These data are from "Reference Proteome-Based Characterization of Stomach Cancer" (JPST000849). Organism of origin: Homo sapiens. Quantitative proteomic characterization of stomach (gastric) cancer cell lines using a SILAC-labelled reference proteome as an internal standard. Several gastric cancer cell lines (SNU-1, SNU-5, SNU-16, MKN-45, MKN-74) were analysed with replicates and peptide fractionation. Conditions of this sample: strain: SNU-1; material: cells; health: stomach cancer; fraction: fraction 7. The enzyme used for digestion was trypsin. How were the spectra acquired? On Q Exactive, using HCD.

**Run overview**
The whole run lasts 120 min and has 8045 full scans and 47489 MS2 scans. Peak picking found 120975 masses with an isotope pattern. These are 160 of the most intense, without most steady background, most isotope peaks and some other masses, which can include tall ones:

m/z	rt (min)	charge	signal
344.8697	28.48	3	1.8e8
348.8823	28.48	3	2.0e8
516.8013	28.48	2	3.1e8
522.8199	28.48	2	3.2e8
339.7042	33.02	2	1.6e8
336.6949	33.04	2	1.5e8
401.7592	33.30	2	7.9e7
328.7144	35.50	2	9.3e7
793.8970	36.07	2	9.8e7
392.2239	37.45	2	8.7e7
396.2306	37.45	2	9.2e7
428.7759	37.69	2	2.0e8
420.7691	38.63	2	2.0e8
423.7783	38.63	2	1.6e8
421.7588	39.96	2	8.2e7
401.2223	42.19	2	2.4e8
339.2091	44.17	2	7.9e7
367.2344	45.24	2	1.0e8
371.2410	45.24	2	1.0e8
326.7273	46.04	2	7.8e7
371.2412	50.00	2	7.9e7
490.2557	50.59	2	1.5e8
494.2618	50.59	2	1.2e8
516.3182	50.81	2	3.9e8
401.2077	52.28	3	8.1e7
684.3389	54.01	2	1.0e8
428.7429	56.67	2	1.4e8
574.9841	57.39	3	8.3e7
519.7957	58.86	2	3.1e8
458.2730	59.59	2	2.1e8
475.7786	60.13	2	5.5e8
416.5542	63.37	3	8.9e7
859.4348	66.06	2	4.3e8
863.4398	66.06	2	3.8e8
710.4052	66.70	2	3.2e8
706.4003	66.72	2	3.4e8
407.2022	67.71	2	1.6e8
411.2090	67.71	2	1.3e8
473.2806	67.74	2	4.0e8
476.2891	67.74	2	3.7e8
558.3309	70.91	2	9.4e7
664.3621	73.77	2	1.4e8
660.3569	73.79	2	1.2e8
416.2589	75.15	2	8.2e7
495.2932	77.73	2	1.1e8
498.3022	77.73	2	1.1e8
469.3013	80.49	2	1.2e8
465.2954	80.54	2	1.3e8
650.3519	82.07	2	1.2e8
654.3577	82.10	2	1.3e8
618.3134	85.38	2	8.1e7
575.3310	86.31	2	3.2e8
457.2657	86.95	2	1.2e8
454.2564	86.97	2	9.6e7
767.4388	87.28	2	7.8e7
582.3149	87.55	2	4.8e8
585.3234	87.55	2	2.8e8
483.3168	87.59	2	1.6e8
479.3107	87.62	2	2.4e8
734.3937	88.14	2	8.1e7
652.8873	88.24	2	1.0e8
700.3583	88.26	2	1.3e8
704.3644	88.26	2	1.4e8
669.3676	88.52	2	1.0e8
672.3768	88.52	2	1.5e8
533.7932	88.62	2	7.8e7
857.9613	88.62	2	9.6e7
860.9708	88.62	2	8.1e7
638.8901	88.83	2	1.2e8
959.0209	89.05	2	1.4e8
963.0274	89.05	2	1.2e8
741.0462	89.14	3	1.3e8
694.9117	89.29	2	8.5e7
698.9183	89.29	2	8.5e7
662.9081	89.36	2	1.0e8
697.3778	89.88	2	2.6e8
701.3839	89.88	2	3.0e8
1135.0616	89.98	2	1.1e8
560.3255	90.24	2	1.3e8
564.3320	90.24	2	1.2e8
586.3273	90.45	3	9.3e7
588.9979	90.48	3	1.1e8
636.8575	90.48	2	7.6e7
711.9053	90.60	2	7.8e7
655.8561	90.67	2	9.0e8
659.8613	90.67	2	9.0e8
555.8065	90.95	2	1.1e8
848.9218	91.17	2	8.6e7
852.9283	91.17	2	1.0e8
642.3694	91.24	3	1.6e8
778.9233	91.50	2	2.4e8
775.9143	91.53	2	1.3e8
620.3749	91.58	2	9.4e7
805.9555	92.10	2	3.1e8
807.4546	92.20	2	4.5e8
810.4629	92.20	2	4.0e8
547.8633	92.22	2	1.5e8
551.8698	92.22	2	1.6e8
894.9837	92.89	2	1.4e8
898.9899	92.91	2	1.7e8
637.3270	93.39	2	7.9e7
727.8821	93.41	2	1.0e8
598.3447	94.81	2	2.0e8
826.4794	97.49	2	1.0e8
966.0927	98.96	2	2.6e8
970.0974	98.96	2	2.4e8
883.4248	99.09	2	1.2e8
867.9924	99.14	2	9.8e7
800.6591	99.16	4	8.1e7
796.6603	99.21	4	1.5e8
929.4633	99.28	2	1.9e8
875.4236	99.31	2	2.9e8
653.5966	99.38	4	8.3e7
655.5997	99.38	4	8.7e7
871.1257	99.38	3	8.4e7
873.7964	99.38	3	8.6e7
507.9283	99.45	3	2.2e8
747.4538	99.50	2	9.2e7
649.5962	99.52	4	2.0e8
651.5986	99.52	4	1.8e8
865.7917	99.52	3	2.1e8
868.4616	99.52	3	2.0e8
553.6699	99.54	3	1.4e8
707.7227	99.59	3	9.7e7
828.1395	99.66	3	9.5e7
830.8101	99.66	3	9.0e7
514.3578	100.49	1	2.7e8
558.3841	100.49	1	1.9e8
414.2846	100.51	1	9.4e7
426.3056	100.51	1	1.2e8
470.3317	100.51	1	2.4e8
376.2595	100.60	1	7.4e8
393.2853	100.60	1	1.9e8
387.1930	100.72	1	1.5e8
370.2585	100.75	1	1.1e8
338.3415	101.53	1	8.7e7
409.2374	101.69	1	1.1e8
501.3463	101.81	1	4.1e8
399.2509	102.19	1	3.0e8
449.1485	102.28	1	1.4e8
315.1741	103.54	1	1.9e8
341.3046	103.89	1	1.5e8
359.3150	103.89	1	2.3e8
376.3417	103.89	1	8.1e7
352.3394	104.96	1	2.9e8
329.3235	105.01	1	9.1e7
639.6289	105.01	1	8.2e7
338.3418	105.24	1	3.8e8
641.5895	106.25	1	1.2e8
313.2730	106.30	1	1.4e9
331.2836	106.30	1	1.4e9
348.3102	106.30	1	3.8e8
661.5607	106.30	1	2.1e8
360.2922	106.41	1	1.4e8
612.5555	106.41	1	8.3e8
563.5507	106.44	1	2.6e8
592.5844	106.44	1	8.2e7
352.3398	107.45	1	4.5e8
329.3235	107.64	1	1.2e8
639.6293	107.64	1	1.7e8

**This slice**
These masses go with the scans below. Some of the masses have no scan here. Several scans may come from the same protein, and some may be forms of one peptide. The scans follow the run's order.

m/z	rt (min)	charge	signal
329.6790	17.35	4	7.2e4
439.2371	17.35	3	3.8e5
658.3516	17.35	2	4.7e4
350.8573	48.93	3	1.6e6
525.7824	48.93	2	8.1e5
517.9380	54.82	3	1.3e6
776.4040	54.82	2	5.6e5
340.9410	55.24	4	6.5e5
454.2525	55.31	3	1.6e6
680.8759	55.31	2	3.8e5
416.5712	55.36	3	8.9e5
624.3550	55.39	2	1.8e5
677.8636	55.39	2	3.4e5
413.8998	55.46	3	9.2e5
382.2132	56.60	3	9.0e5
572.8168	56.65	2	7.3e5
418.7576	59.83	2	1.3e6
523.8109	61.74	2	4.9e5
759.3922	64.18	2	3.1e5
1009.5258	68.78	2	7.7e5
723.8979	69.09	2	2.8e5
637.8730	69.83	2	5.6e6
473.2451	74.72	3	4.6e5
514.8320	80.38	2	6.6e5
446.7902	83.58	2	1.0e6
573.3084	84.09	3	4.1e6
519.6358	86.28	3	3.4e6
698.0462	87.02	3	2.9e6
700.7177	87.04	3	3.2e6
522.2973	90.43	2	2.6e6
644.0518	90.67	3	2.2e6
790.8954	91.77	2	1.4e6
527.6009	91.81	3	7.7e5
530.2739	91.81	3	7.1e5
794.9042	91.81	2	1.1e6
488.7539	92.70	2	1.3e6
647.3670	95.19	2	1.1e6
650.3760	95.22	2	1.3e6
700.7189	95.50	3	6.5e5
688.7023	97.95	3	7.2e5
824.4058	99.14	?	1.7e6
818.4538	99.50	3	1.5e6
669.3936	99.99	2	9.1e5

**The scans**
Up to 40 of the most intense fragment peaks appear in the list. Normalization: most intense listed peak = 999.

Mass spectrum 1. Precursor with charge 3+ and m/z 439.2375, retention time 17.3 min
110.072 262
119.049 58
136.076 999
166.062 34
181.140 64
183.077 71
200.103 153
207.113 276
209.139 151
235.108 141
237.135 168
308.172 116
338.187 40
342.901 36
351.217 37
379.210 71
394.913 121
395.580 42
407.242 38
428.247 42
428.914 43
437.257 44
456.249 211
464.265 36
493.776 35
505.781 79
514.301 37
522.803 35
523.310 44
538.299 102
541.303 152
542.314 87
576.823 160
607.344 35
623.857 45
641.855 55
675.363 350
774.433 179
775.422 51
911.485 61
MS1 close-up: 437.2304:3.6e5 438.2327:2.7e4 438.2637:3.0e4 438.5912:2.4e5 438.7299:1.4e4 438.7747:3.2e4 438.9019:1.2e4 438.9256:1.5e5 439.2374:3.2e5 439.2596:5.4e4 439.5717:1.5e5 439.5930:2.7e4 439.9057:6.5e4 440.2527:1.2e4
ID: YAAVHVHTNAAR(+6)
Confidence in the match: secure, 99%
Fragment matches: 110.072 Imm-H, 136.076 Imm-Y, 181.140 y1, 207.113 a2, 209.139 VH-CO internal, 235.108 b2, 237.135 VH internal, 308.172 AVH internal, 338.187 y6++, 379.210 y7-NH3++, 407.242 AVHV internal, 437.257 y4, 456.249 y8++, 505.781 y9++, 538.299 y5, 541.303 y10++, 576.823 y11++, 675.363 y6, 774.433 y7, 911.485 y8

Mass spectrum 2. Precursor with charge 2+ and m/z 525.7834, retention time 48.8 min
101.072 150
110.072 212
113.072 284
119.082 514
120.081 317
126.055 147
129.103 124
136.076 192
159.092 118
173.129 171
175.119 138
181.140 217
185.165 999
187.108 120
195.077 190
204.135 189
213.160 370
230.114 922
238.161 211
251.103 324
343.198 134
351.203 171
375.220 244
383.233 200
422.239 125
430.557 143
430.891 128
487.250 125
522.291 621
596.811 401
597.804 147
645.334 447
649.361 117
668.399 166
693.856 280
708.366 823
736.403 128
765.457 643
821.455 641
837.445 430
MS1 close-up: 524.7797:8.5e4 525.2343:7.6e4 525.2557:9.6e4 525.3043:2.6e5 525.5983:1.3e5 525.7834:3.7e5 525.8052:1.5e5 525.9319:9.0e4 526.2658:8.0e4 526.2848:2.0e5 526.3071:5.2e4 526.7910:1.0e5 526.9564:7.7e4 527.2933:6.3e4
ID: TQLWFHGR(+6)
Confidence in the match: secure, 99%
Fragment matches: 101.072 Imm-Q, 110.072 Imm-H, 120.081 Imm-F, 159.092 Imm-W, 181.140 y1, 230.114 b2, 238.161 y2, 343.198 b3, 375.220 y3, 522.291 y4, 708.366 y5, 821.455 y6

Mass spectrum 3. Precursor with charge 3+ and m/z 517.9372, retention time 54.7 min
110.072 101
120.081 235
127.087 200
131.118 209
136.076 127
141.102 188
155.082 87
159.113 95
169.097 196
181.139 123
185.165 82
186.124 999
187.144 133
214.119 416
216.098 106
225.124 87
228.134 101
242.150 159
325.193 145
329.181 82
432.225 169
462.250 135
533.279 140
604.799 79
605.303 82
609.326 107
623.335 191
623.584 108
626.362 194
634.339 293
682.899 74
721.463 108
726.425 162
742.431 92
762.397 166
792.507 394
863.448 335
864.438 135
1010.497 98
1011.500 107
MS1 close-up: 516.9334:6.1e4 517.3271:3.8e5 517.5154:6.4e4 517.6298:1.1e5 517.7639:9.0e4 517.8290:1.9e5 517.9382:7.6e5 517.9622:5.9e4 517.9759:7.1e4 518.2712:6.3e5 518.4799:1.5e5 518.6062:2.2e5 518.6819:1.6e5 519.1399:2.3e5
ID: NVINTFTQTAHSGR(+6)
Confidence in the match: secure, 99%
Fragment matches: 110.072 Imm-H, 120.081 Imm-F, 181.139 y1, 186.124 a2, 214.119 b2, 216.098 NT internal, 228.134 IN internal, 325.193 y3, 329.181 INT internal, 432.225 y8++, 462.250 y4, 604.799 y11-NH3++, 605.303 b11-H2O++, 634.339 y6, 762.397 y7, 863.448 y8

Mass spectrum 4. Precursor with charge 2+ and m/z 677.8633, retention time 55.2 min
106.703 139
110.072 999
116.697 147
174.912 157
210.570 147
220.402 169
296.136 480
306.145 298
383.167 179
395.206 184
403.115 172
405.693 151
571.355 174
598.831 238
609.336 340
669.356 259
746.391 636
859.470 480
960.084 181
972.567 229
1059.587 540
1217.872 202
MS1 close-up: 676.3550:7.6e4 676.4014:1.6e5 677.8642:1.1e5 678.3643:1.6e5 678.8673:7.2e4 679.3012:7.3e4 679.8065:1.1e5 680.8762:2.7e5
ID: TGHSLLHTLYGR
Confidence in the match: secure, 99%
Fragment matches: 110.072 Imm-H, 296.136 b3, 383.167 b4, 395.206 y3, 598.831 y10++, 609.336 b6, 669.356 p-NH3++, 746.391 b7, 859.470 y7, 972.567 y8, 1059.587 y9

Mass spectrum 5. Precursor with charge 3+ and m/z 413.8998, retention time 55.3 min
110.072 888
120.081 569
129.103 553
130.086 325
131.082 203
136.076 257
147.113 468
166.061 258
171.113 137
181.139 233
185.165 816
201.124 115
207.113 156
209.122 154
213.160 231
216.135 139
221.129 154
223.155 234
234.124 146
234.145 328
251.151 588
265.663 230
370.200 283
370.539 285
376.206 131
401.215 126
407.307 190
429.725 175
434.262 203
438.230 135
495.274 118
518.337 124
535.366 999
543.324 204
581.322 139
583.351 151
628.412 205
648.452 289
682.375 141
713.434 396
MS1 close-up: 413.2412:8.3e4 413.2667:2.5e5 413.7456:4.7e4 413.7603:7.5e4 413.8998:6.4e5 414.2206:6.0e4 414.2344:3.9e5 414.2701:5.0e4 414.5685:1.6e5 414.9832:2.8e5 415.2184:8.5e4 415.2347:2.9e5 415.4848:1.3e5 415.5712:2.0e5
ID: LHLGHTFSLSK
Confidence in the match: secure, 99%
Fragment matches: 110.072 Imm-H, 120.081 Imm-F, 129.103 y1-H2O, 130.086 y1-NH3, 147.113 y1, 171.113 LG internal, 201.124 SL internal, 209.122 y4-NH3++, 216.135 y2-H2O, 223.155 a2, 234.145 y2, 251.151 b2, 376.206 y10+++, 401.215 y7-H2O++, 429.725 y8-H2O++, 434.262 y4, 438.230 b8-H2O++, 495.274 y9++, 581.322 y5, 682.375 y6

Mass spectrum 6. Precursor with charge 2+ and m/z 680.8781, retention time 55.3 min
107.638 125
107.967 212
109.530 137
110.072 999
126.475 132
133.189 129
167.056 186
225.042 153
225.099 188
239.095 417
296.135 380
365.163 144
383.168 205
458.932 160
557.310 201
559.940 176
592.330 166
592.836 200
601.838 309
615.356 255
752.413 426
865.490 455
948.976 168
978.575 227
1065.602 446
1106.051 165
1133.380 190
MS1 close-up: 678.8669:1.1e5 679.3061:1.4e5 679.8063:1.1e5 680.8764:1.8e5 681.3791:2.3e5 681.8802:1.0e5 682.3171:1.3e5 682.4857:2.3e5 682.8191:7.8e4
Against scan 4, this peptide measures about 6.03 Da heavier. Recurring here: that scan's b3 and b4. Moved by the same mass, divided by the ion's charge: that scan's y7 to 865.490, y8 to 978.575, y9 to 1065.602, y10++ to 601.838.
ID: TGHSLLHTLYGR(+6)
Confidence in the match: secure, 99%
Fragment matches: 110.072 Imm-H, 225.099 HS internal, 296.135 b3, 365.163 b4-H2O, 383.168 b4, 592.836 y10-H2O++, 601.838 y10++, 615.356 y5, 752.413 y6, 865.490 y7, 978.575 y8, 1065.602 y9

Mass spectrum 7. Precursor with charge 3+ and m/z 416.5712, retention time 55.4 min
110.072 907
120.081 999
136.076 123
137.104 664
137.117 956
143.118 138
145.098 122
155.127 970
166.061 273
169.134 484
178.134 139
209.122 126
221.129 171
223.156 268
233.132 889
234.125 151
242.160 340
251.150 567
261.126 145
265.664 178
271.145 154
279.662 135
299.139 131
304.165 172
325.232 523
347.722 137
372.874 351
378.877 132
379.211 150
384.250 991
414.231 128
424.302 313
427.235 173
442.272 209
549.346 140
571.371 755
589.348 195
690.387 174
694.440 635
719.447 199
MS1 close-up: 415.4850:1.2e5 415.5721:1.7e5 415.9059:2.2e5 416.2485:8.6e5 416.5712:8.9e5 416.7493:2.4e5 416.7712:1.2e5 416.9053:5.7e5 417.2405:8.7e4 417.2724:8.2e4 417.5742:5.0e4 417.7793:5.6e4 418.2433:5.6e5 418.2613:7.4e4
Relative to scan 5, this peptide measures about 8.01 Da heavier. Shared peaks include scan 5's b2. Moved by the same mass: scan 5's y1 to 155.127, y2 to 242.160, y4 to 442.272, y5 to 589.348, y6 to 690.387.
ID: LHLGHTFSLSK(+8)
Confidence in the match: secure, 99%
Fragment matches: 110.072 Imm-H, 120.081 Imm-F, 137.117 y1-H2O, 155.127 y1, 223.156 a2, 242.160 y2, 251.150 b2, 279.662 b5++, 378.877 y10+++, 379.211 y10+++ 13C, 414.231 y7++, 442.272 y4, 589.348 y5, 690.387 y6

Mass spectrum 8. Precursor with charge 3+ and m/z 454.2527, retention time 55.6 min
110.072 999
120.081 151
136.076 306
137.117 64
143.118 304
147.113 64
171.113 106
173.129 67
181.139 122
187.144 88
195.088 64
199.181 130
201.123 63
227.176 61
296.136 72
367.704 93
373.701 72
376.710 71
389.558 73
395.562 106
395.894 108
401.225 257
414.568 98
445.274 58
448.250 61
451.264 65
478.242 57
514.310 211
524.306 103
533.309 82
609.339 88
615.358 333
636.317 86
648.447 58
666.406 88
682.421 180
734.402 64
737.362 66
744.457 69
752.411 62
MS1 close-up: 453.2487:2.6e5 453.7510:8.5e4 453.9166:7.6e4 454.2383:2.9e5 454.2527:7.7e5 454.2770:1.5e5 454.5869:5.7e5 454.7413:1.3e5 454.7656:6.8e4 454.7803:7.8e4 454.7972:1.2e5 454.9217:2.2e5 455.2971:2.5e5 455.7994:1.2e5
Same neutral mass as scan 6, in a different charge state and at about the same time. Recurring here: that scan's b3, y5 and y6.
ID: TGHSLLHTLYGR(+6)
Confidence in the match: secure, 99%
Fragment matches: 110.072 Imm-H, 136.076 Imm-Y, 173.129 SL-CO internal, 181.139 y1, 195.088 GH internal, 199.181 LL-CO internal, 201.123 SL internal, 227.176 LL internal, 296.136 b3, 367.704 y6-H2O++, 373.701 b7++, 376.710 y6++, 401.225 y3, 448.250 p-H2O+++, 451.264 HSLL internal, 478.242 b5-H2O, 514.310 y4, 524.306 y9-H2O++, 533.309 y9++, 609.339 b6, 615.358 y5, 734.402 y6-H2O, 752.411 y6

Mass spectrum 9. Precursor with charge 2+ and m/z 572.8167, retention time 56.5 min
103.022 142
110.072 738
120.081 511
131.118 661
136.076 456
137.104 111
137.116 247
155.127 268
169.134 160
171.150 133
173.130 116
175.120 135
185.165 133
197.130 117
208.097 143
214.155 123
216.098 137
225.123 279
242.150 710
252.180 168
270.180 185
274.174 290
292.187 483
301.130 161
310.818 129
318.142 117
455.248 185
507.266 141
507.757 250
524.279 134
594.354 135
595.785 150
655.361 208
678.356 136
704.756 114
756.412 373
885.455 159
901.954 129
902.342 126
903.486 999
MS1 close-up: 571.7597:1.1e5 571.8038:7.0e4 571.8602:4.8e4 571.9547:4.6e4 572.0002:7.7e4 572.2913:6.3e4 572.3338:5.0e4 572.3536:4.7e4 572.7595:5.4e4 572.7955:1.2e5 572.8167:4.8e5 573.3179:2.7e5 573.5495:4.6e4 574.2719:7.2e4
ID: IQFTSLYHK(+8)
Confidence in the match: secure, 99%
Fragment matches: 110.072 Imm-H, 120.081 Imm-F, 136.076 Imm-Y, 137.116 y1-H2O, 155.127 y1, 214.155 a2, 225.123 b2-NH3, 242.150 b2, 274.174 y2-H2O, 292.187 y2, 301.130 YH internal, 455.248 y3, 507.266 y8-H2O++, 507.757 y8-NH3++, 655.361 y5, 756.412 y6, 885.455 y7-H2O, 903.486 y7

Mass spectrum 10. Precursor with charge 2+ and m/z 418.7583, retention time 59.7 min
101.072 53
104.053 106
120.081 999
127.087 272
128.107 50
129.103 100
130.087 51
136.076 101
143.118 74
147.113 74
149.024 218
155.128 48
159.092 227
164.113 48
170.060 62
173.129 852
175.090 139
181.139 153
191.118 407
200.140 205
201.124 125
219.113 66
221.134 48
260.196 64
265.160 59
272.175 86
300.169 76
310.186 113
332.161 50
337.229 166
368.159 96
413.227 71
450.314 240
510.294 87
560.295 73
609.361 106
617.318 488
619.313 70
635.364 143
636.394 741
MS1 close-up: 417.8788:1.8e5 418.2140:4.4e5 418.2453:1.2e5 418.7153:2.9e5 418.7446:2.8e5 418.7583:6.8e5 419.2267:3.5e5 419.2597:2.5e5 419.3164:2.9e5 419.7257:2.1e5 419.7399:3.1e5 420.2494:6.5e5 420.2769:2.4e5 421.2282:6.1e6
ID: TVWLVGR(+6)
Confidence in the match: secure, 98%
Fragment matches: 159.092 Imm-W, 164.113 y1-NH3, 173.129 a2, 181.139 y1, 201.124 b2, 221.134 y2-NH3, 310.186 y5-NH3++, 337.229 y3, 450.314 y4, 636.394 y5

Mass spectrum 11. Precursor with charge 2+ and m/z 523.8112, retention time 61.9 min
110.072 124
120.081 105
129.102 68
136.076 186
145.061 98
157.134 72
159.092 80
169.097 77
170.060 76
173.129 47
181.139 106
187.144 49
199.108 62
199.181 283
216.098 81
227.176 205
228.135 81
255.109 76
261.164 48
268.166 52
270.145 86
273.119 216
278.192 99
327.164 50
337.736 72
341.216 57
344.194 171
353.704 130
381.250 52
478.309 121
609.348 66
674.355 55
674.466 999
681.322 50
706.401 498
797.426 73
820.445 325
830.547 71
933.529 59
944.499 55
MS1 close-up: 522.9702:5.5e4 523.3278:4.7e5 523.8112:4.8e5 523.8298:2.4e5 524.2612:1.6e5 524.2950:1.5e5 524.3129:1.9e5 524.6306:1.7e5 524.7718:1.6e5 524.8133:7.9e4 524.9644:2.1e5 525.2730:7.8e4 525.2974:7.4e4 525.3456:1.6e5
ID: ILNPMTVPR(+6)
Confidence in the match: secure, 99%
Fragment matches: 181.139 y1, 199.181 a2, 227.176 b2, 261.164 y2-NH3, 278.192 y2, 341.216 b3, 353.704 y6++, 478.309 y4, 609.348 y5, 706.401 y6, 820.445 y7, 933.529 y8

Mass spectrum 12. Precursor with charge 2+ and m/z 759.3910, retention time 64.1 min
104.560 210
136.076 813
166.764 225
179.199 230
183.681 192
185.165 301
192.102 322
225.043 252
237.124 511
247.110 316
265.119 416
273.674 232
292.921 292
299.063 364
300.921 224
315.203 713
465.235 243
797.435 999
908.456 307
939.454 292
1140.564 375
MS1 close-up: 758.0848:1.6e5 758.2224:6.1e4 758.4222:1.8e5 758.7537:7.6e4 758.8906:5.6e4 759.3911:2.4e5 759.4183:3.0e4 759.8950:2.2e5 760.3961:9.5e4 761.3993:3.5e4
ID: YTLSQQPWAQPAK
Confidence in the match: probable, 90%
Fragment matches: 136.076 Imm-Y, 237.124 a2, 247.110 b2-H2O, 265.119 b2, 315.203 y3, 465.235 b4, 797.435 y7, 908.456 y8-NH3

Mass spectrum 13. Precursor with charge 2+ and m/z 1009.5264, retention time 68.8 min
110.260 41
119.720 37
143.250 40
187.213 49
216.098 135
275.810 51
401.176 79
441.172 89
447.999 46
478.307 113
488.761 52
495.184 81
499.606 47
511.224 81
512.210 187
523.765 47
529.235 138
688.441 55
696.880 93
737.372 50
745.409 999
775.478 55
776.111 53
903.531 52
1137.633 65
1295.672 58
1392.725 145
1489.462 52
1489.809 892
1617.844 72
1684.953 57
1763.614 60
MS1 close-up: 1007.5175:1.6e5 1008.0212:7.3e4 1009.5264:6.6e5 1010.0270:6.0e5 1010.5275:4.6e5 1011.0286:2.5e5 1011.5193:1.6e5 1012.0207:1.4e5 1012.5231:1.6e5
ID: NTNAGAPPGTAYQSPLPLSR(+6)
Confidence in the match: probable, 90%
Fragment matches: 216.098 b2, 401.176 b4, 441.172 b5-NH3, 478.307 y4, 511.224 b6-H2O, 512.210 b6-NH3, 529.235 b6, 688.441 y6, 696.880 y13++, 745.409 y14++, 775.478 y7, 903.531 y8, 1137.633 y10, 1489.809 y14

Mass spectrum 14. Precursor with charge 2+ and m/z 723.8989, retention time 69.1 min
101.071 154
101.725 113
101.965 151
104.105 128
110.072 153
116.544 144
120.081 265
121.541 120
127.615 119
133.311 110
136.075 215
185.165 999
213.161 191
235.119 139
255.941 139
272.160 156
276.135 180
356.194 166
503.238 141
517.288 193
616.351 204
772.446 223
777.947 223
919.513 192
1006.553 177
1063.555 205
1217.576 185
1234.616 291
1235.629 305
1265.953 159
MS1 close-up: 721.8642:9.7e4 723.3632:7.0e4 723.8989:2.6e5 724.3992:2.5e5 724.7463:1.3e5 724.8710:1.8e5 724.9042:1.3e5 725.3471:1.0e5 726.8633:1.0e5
ID: VIGNGSFGVVYQAK(+8)
Confidence in the match: secure, 99%
Fragment matches: 101.071 Imm-Q, 120.081 Imm-F, 136.075 Imm-Y, 185.165 a2, 213.161 b2, 517.288 y4, 616.351 y5, 772.446 y7, 919.513 y8, 1006.553 y9, 1063.555 y10, 1234.616 y12, 1235.629 y12 13C

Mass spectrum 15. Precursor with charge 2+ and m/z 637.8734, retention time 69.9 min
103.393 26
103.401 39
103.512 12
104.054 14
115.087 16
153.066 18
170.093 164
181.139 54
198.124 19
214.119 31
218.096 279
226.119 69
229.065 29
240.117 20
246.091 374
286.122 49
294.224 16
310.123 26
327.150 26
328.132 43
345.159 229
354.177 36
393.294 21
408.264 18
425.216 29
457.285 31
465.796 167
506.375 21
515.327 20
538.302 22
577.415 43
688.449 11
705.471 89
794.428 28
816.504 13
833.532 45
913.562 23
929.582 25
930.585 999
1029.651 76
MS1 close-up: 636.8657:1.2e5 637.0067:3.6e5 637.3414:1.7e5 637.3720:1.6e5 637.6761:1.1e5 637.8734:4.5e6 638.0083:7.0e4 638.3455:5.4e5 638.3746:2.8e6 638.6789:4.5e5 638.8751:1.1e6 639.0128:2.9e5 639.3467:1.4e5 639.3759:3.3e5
ID: NMVPQQALVIR(+6)
Confidence in the match: secure, 99%
Fragment matches: 104.054 Imm-M, 181.139 y1, 198.124 PQ-CO internal, 218.096 a2, 226.119 PQ internal, 229.065 b2-NH3, 246.091 b2, 294.224 y2, 327.150 b3-H2O, 328.132 b3-NH3, 345.159 b3, 354.177 PQQ internal, 393.294 y3, 425.216 PQQA internal, 457.285 y8-NH3++, 465.796 y8++, 506.375 y4, 515.327 y9++, 538.302 PQQAL internal, 577.415 y5, 688.449 y6-NH3, 705.471 y6, 816.504 y7-NH3, 833.532 y7, 913.562 y8-NH3, 930.585 y8, 1029.651 y9

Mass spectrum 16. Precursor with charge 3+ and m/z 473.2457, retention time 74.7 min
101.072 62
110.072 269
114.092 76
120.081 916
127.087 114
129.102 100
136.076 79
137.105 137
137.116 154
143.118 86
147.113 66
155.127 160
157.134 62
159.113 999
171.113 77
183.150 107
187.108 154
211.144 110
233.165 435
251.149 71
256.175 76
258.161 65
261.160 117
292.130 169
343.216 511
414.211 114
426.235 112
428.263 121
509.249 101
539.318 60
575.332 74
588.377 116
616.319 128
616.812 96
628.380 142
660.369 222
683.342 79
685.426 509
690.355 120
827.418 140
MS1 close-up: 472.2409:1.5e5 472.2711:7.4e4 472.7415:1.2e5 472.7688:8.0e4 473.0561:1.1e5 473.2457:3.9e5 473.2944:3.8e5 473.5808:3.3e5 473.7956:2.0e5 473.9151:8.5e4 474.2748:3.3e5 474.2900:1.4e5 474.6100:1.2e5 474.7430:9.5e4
ID: SVSGFLHFDTATK(+8)
Confidence in the match: secure, 99%
Fragment matches: 110.072 Imm-H, 120.081 Imm-F, 137.116 y1-H2O, 155.127 y1, 159.113 a2, 187.108 b2, 233.165 FL-CO internal, 251.149 LH internal, 256.175 y2, 261.160 FL internal, 292.130 SGF internal, 414.211 y7++, 428.263 y4, 616.319 y11++, 690.355 y6, 827.418 y7

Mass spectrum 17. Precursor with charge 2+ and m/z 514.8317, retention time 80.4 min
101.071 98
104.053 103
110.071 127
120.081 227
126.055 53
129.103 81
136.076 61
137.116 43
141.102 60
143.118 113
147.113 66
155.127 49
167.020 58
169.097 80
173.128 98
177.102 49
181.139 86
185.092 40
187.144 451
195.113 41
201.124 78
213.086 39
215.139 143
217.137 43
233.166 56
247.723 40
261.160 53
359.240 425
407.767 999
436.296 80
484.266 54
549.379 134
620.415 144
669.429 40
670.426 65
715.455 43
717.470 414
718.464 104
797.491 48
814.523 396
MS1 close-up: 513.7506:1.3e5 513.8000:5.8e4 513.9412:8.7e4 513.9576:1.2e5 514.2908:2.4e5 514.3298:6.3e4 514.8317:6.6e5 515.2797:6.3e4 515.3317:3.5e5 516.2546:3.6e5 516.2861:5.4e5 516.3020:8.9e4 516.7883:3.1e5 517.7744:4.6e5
ID: TLPPALAALR(+6)
Confidence in the match: secure, 99%
Fragment matches: 141.102 PA-CO internal, 169.097 PA internal, 181.139 y1, 187.144 a2, 195.113 PP internal, 215.139 b2, 359.240 y7++, 407.767 y8++, 436.296 y4, 549.379 y5, 620.415 y6, 717.470 y7, 797.491 y8-NH3, 814.523 y8

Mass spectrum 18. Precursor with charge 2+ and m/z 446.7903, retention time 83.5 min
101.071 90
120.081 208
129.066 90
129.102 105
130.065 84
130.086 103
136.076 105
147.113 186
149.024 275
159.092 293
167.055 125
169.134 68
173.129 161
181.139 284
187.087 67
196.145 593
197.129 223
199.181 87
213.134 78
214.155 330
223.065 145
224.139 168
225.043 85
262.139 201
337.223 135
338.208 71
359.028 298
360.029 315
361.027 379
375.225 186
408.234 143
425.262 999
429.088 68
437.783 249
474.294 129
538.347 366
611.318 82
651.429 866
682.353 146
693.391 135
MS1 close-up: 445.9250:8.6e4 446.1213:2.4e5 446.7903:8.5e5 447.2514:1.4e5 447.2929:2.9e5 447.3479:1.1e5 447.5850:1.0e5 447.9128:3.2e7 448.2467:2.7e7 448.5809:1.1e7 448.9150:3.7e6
ID: QLILLHR
Confidence in the match: probable, 95%
Fragment matches: 101.071 a1, 214.155 a2, 224.139 b2-H2O, 337.223 b3-H2O, 338.208 b3-NH3, 408.234 y3-NH3, 425.262 y3, 437.783 p-H2O++, 538.347 y4, 651.429 y5

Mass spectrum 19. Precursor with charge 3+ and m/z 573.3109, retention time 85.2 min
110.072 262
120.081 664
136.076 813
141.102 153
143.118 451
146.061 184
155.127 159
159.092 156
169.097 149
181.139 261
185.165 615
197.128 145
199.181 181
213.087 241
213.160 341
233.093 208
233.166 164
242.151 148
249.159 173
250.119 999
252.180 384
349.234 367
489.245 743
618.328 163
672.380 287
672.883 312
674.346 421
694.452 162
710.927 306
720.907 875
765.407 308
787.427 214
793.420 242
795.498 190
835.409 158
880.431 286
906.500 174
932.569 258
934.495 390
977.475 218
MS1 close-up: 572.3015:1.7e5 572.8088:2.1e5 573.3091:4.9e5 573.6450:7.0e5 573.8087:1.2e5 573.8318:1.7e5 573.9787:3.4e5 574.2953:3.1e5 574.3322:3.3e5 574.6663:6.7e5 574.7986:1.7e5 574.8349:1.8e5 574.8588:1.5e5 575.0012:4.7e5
ID: NYPPWQHTTLSVLR(+6)
Confidence in the match: favoured, 80%
Fragment matches: 110.072 Imm-H, 136.076 Imm-Y, 159.092 Imm-W, 181.139 y1, 250.119 a2, 672.380 y11++, 672.883 y11++ 13C, 694.452 y6, 720.907 y12++, 793.420 y13-H2O++, 795.498 y7, 932.569 y8

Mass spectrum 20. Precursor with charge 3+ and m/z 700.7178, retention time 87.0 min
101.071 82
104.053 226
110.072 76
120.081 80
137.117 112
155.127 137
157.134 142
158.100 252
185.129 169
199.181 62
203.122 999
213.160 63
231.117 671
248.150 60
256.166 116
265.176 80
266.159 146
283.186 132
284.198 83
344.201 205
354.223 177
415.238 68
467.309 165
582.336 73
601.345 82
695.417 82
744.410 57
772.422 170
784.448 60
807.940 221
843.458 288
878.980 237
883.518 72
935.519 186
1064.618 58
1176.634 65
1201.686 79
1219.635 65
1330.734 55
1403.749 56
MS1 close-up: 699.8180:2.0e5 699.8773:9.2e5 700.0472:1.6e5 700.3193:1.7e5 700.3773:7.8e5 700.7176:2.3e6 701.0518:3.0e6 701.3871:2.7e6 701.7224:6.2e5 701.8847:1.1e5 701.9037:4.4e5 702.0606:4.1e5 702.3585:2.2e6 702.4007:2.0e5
ID: MVLAAAGGVEHQQLLDLAQK(+8)
Confidence in the match: secure, 99%
Fragment matches: 101.071 Imm-Q, 104.053 Imm-M, 110.072 Imm-H, 137.117 y1-H2O, 155.127 y1, 157.134 LA-CO internal, 185.129 LA internal, 203.122 a2, 213.160 VL internal, 231.117 b2, 256.166 LAA internal, 265.176 y2-H2O, 266.159 y2-NH3, 283.186 y2, 284.198 VLA internal, 344.201 b3, 354.223 y3, 415.238 b4, 467.309 y4, 582.336 y5, 601.345 y10++, 695.417 y6, 772.422 y14++, 807.940 y15++, 843.458 y16++, 878.980 y17++, 935.519 y18++, 1064.618 y9, 1201.686 y10, 1330.734 y11

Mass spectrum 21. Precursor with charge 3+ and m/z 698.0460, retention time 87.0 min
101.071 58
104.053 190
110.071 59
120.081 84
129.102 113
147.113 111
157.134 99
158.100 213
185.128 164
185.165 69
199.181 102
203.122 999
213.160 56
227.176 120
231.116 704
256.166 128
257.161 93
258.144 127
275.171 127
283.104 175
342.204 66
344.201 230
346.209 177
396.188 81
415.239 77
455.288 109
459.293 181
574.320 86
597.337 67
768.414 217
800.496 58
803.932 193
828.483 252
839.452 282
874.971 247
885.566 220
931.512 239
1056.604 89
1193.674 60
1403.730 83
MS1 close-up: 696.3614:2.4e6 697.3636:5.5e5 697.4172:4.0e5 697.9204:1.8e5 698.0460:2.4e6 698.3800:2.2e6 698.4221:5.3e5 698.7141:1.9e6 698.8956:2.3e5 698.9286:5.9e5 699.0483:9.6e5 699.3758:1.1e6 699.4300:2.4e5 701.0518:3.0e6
Relative to scan 20, the neutral mass is about 8.02 Da lighter. Shared peaks include that scan's b2, b3 and b4. Shifted by that mass: scan 20's y1 to 147.113, y2 to 275.171, y3 to 346.209, y4 to 459.293, y5 to 574.320.
ID: MVLAAAGGVEHQQLLDLAQK
Confidence in the match: secure, 99%
Fragment matches: 101.071 Imm-Q, 104.053 Imm-M, 110.071 Imm-H, 129.102 y1-H2O, 147.113 y1, 157.134 LA-CO internal, 185.128 LA internal, 185.165 VL-CO internal, 199.181 LL-CO internal, 203.122 a2, 213.160 VL internal, 227.176 LL internal, 231.116 b2, 256.166 LAA internal, 257.161 y2-H2O, 258.144 y2-NH3, 275.171 y2, 342.204 LLD internal, 344.201 b3, 346.209 y3, 415.239 b4, 455.288 LLDL internal, 459.293 y4, 574.320 y5, 597.337 y10++, 768.414 y14++, 800.496 y7, 803.932 y15++, 839.452 y16++, 874.971 y17++, 931.512 y18++, 1056.604 y9, 1193.674 y10

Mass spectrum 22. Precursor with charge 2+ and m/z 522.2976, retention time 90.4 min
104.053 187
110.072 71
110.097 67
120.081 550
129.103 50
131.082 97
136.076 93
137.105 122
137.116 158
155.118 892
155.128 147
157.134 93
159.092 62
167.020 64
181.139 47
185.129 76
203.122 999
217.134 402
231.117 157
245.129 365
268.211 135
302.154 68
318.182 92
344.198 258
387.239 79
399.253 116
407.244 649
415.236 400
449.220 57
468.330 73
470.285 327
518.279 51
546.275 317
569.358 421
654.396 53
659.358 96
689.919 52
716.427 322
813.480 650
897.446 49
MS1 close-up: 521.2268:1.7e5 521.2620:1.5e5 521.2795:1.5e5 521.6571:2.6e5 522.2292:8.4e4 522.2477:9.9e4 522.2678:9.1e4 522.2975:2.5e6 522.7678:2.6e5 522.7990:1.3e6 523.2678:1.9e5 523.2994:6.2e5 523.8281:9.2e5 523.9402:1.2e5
ID: VMPFVAMIK(+8)
Confidence in the match: secure, 99%
Fragment matches: 104.053 Imm-M, 120.081 Imm-F, 137.116 y1-H2O, 155.128 y1, 203.122 a2, 217.134 PF-CO internal, 231.117 b2, 245.129 PF internal, 268.211 y2, 302.154 VAM internal, 318.182 FVA internal, 344.198 PFV internal, 399.253 y3, 407.244 y7++, 415.236 PFVA internal, 449.220 FVAM internal, 470.285 y4, 546.275 PFVAM internal, 569.358 y5, 659.358 PFVAMI internal, 716.427 y6, 813.480 y7

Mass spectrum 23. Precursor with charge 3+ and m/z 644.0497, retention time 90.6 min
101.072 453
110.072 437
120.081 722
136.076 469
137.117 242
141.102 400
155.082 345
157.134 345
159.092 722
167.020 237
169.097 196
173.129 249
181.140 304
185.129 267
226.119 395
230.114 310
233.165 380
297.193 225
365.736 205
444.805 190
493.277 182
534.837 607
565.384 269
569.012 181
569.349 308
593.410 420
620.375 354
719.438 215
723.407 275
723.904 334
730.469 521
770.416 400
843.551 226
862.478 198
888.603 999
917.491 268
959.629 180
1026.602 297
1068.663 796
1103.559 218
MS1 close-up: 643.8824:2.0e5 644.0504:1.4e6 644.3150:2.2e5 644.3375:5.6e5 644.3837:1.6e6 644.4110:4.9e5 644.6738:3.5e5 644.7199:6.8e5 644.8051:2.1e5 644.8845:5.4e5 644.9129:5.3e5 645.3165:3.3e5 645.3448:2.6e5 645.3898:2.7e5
ID: APGPGLAQGLPQLHSLVLR(+6)
Confidence in the match: probable, 90%
Fragment matches: 101.072 Imm-Q, 110.072 Imm-H, 141.102 a2, 169.097 b2, 181.140 y1, 226.119 b3, 365.736 y6++, 493.277 b6, 534.837 y9++, 569.012 y16+++, 569.349 y16+++ 13C, 593.410 y5, 620.375 y18+++, 719.438 y13++, 730.469 y6, 843.551 y7, 862.478 b10, 1068.663 y9

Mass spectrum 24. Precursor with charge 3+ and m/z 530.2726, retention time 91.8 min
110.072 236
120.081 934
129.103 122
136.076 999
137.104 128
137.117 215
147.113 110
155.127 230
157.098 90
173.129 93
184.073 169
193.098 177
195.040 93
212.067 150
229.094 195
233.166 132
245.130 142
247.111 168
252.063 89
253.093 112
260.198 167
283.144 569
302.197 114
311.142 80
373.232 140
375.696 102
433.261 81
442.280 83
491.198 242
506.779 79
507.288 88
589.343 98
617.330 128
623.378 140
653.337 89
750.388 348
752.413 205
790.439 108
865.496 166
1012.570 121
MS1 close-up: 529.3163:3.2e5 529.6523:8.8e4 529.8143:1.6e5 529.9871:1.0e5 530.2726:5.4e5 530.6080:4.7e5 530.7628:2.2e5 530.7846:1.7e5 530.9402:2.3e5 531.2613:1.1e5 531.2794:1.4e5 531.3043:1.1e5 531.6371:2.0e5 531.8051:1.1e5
ID: NNGAGYFLEHLAFK(+8)
Confidence in the match: secure, 99%
Fragment matches: 110.072 Imm-H, 120.081 Imm-F, 136.076 Imm-Y, 137.117 y1-H2O, 155.127 y1, 212.067 b2-NH3, 229.094 b2, 283.144 YF-CO internal, 302.197 y2, 311.142 YF internal, 373.232 y3, 433.261 y7++, 506.779 y8++, 623.378 y5, 752.413 y6, 865.496 y7, 1012.570 y8

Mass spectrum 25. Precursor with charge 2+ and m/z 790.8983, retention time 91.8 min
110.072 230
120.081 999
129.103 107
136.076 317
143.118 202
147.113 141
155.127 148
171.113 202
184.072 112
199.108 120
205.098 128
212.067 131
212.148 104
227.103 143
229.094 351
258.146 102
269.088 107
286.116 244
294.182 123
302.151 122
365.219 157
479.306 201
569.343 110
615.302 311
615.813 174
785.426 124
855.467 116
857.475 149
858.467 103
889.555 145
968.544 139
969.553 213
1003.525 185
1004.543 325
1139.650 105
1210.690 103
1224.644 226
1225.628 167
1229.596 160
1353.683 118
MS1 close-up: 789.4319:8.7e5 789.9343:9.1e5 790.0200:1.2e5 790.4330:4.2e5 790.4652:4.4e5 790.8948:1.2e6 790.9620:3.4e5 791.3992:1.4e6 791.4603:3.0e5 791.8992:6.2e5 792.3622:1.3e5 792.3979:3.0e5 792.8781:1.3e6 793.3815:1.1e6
Relative to scan 24, the neutral mass is about 8.01 Da lighter. The peaks in common include scan 24's b2. Moved by the same mass: that scan's y1 to 147.113, y2 to 294.182, y3 to 365.219.
ID: NNGAGYFLEHLAFK
Confidence in the match: secure, 99%
Fragment matches: 110.072 Imm-H, 120.081 Imm-F, 129.103 y1-H2O, 136.076 Imm-Y, 147.113 y1, 212.067 b2-NH3, 229.094 b2, 269.088 b3-NH3, 286.116 b3, 294.182 y2, 365.219 y3, 1224.644 y10

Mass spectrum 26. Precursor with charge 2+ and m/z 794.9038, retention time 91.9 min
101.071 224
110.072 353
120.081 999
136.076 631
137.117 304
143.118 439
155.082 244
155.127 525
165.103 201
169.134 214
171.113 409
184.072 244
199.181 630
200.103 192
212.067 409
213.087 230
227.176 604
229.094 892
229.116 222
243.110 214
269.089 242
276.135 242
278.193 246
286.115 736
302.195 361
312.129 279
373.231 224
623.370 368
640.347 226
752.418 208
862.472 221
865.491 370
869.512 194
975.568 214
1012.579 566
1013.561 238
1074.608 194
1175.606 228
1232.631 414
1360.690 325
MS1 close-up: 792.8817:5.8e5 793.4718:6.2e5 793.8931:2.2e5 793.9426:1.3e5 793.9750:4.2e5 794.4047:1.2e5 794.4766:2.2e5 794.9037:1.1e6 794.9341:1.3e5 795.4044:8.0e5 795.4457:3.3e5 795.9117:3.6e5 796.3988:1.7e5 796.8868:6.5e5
Same neutral mass as scan 24, at another charge and at about the same time. The peaks in common include scan 24's b2, y1, y2, y3, y5, y6, y7 and y8.
ID: NNGAGYFLEHLAFK(+8)
Confidence in the match: secure, 99%
Fragment matches: 110.072 Imm-H, 120.081 Imm-F, 136.076 Imm-Y, 137.117 y1-H2O, 155.127 y1, 212.067 b2-NH3, 229.094 b2, 243.110 NGA internal, 269.089 b3-NH3, 286.115 b3, 302.195 y2, 373.231 y3, 623.370 y5, 752.418 y6, 865.491 y7, 1012.579 y8, 1232.631 y10, 1360.690 y12

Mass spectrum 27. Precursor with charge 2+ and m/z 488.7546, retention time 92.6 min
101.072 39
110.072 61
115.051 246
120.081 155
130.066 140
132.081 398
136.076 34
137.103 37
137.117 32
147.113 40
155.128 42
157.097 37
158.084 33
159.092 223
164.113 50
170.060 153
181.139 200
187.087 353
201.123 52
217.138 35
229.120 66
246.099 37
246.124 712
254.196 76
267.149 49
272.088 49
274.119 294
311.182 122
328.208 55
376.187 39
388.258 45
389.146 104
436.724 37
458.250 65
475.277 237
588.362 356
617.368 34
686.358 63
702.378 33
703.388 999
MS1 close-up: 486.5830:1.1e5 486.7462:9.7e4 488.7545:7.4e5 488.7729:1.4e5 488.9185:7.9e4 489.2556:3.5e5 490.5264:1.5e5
ID: SWDIFFR(+6)
Confidence in the match: secure, 99%
Fragment matches: 120.081 Imm-F, 159.092 Imm-W, 164.113 y1-NH3, 181.139 y1, 201.123 DI-CO internal, 229.120 DI internal, 246.124 a2, 274.119 b2, 311.182 y2-NH3, 328.208 y2, 376.187 DIF internal, 389.146 b3, 436.724 y6-NH3++, 458.250 y3-NH3, 475.277 y3, 588.362 y4, 686.358 y5-NH3, 703.388 y5

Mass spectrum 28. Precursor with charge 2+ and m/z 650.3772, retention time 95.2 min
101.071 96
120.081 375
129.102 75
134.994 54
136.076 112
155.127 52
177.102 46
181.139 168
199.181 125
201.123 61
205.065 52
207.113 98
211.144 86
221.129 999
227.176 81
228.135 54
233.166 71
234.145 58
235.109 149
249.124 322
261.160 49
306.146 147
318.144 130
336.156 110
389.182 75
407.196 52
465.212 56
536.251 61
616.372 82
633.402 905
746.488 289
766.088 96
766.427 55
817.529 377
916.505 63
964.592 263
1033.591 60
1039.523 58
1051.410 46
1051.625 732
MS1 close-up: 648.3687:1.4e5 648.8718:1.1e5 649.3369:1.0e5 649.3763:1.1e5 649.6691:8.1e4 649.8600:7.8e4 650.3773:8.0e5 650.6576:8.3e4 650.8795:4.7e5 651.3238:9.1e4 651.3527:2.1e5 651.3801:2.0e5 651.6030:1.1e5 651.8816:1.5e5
ID: TFSFAIPLIER(+6)
Confidence in the match: secure, 99%
Fragment matches: 120.081 Imm-F, 181.139 y1, 199.181 LI-CO internal, 207.113 FS-CO internal, 211.144 IP internal, 221.129 a2, 227.176 LI internal, 235.109 FS internal, 249.124 b2, 306.146 SFA internal, 318.144 b3-H2O, 336.156 b3, 465.212 b4-H2O, 536.251 b5-H2O, 616.372 y5-NH3, 633.402 y5, 746.488 y6, 817.529 y7, 964.592 y8, 1051.625 y9

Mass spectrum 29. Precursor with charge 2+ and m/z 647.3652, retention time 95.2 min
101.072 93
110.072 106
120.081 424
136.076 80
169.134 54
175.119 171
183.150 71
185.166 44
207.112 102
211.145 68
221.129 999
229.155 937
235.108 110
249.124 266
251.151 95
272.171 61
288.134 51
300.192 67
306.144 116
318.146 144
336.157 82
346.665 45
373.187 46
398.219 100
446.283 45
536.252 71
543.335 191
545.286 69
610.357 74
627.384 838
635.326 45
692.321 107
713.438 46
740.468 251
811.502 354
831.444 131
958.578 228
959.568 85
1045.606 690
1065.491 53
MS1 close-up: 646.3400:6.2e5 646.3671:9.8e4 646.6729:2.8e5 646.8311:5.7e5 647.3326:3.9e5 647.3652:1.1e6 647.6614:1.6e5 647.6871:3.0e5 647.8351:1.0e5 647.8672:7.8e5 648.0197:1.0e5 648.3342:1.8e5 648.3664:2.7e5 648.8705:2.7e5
Relative to scan 28, the neutral mass is about 6.02 Da lighter. Shared peaks include scan 28's b2 and b3. Shifted by that mass: that scan's y1 to 175.119, y5 to 627.384, y6 to 740.468, y7 to 811.502, y8 to 958.578.
ID: TFSFAIPLIER
Confidence in the match: secure, 99%
Fragment matches: 120.081 Imm-F, 175.119 y1, 183.150 IP-CO internal, 207.112 FS-CO internal, 211.145 IP internal, 221.129 a2, 235.108 FS internal, 249.124 b2, 288.134 SFA-H2O internal, 306.144 SFA internal, 318.146 b3-H2O, 336.157 b3, 536.252 b5-H2O, 610.357 y5-NH3, 627.384 y5, 740.468 y6, 811.502 y7, 958.578 y8, 1045.606 y9

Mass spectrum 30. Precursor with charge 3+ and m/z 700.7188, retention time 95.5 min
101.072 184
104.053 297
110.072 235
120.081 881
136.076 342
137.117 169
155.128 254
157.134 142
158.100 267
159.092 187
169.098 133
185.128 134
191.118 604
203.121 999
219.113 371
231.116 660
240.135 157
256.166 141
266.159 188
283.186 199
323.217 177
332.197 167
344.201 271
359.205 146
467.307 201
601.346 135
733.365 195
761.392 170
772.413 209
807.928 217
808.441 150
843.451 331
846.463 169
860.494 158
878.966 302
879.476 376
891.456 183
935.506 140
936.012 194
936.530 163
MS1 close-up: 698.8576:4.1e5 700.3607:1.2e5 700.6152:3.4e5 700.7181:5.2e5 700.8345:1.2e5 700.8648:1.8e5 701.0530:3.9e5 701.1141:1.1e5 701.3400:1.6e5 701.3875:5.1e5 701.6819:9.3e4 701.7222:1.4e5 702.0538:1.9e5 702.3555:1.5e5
The same precursor as scan 20, but 8 min later. Recurring here: scan 20's y2, y4, y10++, y14++, y15++, y16++, y17++ and y18++.
ID: MVLAAAGGVEHQQLLDLAQK(+8)
Confidence in the match: probable, 90%
Fragment matches: 101.072 Imm-Q, 104.053 Imm-M, 110.072 Imm-H, 137.117 y1-H2O, 155.128 y1, 157.134 LA-CO internal, 185.128 LA internal, 203.121 a2, 231.116 b2, 256.166 LAA internal, 266.159 y2-NH3, 283.186 y2, 344.201 b3, 467.307 y4, 601.346 y10++, 772.413 y14++, 807.928 y15++, 843.451 y16++, 878.966 y17++, 935.506 y18++, 936.012 y18++ 13C

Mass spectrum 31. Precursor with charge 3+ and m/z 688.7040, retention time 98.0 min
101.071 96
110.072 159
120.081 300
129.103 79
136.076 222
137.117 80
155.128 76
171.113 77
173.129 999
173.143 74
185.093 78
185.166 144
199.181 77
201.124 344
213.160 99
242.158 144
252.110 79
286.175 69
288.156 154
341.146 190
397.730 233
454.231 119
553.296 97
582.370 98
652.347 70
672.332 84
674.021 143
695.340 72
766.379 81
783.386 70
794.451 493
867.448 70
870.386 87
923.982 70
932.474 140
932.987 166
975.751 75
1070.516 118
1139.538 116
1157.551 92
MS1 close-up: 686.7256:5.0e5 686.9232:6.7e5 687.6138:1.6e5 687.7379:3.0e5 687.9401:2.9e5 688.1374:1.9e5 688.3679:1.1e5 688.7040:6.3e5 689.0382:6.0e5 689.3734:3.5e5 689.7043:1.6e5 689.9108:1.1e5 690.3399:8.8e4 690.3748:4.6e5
ID: SLSLGGHVGFDSLPDQLVSK(+8)
Confidence in the match: probable, 90%
Fragment matches: 101.071 Imm-Q, 110.072 Imm-H, 120.081 Imm-F, 137.117 y1-H2O, 155.128 y1, 171.113 LG internal, 173.129 a2, 185.166 LV-CO internal, 201.124 b2, 213.160 LV internal, 242.158 y2, 252.110 GGH internal, 288.156 b3, 341.146 PDQ internal, 397.730 y7++, 454.231 LPDQ internal, 553.296 PDQLV internal, 582.370 y5, 652.347 b7, 794.451 y7, 923.982 y18-NH3++, 932.474 y18++, 1070.516 b11, 1139.538 b12-H2O, 1157.551 b12

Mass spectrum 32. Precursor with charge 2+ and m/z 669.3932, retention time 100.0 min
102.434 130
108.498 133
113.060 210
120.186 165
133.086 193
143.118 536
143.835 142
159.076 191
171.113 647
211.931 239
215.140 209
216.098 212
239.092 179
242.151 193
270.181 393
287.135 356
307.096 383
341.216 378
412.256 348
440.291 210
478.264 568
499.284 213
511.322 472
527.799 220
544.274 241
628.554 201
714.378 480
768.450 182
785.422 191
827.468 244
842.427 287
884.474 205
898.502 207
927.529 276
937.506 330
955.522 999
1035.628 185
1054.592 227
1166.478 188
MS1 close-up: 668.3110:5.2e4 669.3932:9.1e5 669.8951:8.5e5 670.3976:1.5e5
ID: GLVAVLLYWDGK(+4)
Confidence in the match: uncertain, 50%
Fragment matches: 143.118 a2, 171.113 b2, 270.181 b3, 341.216 b4, 440.291 b5, 499.284 y8++, 785.422 y6, 898.502 y7

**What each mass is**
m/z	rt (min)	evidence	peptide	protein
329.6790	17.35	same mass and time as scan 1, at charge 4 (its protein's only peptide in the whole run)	YAAVHVHTNAAR(+6)	PPM1F (rests on one peptide)
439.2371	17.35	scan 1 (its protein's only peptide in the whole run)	YAAVHVHTNAAR(+6)	PPM1F (rests on one peptide)
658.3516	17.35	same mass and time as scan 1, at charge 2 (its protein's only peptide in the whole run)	YAAVHVHTNAAR(+6)	PPM1F (rests on one peptide)
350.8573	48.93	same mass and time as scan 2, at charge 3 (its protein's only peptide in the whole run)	TQLWFHGR(+6)	GRB7 (rests on one peptide)
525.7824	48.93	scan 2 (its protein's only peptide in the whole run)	TQLWFHGR(+6)	GRB7 (rests on one peptide)
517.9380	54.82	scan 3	NVINTFTQTAHSGR(+6)	FDXR
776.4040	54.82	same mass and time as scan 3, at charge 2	NVINTFTQTAHSGR(+6)	FDXR
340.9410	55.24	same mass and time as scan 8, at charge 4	TGHSLLHTLYGR(+6)	SDHA
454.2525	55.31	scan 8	TGHSLLHTLYGR(+6)	SDHA
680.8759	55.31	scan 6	TGHSLLHTLYGR(+6)	SDHA
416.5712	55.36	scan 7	LHLGHTFSLSK(+8)	LARS1
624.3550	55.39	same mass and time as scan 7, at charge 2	LHLGHTFSLSK(+8)	LARS1
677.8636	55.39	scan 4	TGHSLLHTLYGR	SDHA
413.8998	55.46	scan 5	LHLGHTFSLSK	LARS1
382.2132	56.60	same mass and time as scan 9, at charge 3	IQFTSLYHK(+8)	FOXK1
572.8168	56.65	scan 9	IQFTSLYHK(+8)	FOXK1
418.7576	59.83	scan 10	TVWLVGR(+6)	FDXR
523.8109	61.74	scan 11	ILNPMTVPR(+6)	COG3
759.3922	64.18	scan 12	YTLSQQPWAQPAK	COG3
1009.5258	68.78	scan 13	NTNAGAPPGTAYQSPLPLSR(+6)	OGDH
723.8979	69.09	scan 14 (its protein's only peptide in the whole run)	VIGNGSFGVVYQAK(+8)	GSK3B (rests on one peptide)
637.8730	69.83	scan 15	NMVPQQALVIR(+6)	ATP1A1 (or a close relative)
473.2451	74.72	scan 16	SVSGFLHFDTATK(+8)	NUP205
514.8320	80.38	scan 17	TLPPALAALR(+6)	RABGGTA
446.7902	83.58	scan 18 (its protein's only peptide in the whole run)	QLILLHR	PNPLA7 (rests on one peptide)
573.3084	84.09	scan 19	NYPPWQHTTLSVLR(+6) (uncertain)	LARS1, if the peptide is right
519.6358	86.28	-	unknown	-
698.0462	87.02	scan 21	MVLAAAGGVEHQQLLDLAQK	UQCRC1
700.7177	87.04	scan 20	MVLAAAGGVEHQQLLDLAQK(+8)	UQCRC1
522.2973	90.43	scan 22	VMPFVAMIK(+8)	LARS1
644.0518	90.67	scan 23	APGPGLAQGLPQLHSLVLR(+6)	LRRC47
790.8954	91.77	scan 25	NNGAGYFLEHLAFK	UQCRC1
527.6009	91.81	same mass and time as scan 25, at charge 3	NNGAGYFLEHLAFK	UQCRC1
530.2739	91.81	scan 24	NNGAGYFLEHLAFK(+8)	UQCRC1
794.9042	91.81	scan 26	NNGAGYFLEHLAFK(+8)	UQCRC1
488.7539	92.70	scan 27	SWDIFFR(+6)	OGDH
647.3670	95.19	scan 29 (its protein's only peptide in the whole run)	TFSFAIPLIER	DDX50 (rests on one peptide)
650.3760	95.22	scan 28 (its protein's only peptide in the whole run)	TFSFAIPLIER(+6)	DDX50 (rests on one peptide)
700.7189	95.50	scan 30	MVLAAAGGVEHQQLLDLAQK(+8)	UQCRC1
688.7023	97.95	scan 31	SLSLGGHVGFDSLPDQLVSK(+8)	SEPTIN8
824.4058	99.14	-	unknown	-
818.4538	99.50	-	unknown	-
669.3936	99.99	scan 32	GLVAVLLYWDGK(+4) (uncertain)	NUP205, if the peptide is right

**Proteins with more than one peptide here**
- Scans 3 and 10: 2 peptides of NADPH:adrenodoxin oxidoreductase, mitochondrial (FDXR, P22570). These scans cover residues 91-104 and 222-228 of its 491 residues.
- Scans 5, 7 and 22: 2 peptides of Leucine--tRNA ligase, cytoplasmic (LARS1, Q9P2J5). These scans cover residues 59-69 and 989-997 of its 1176 residues. Scan 19 may belong here too.
- Scans 11 and 12: 2 peptides of Conserved oligomeric Golgi complex subunit 3 (COG3, Q96JB2). These scans cover residues 649-657 and 733-745 of its 828 residues.
- Scans 13 and 27: 2 peptides of 2-oxoglutarate dehydrogenase complex component E1 (OGDH, Q02218). These scans cover residues 75-101 of its 1023 residues.
- Scans 20, 21, 24, 25, 26 and 30: 2 peptides of Cytochrome b-c1 complex subunit 1, mitochondrial (UQCRC1, P31930). These scans cover residues 86-99 and 229-248 of its 480 residues.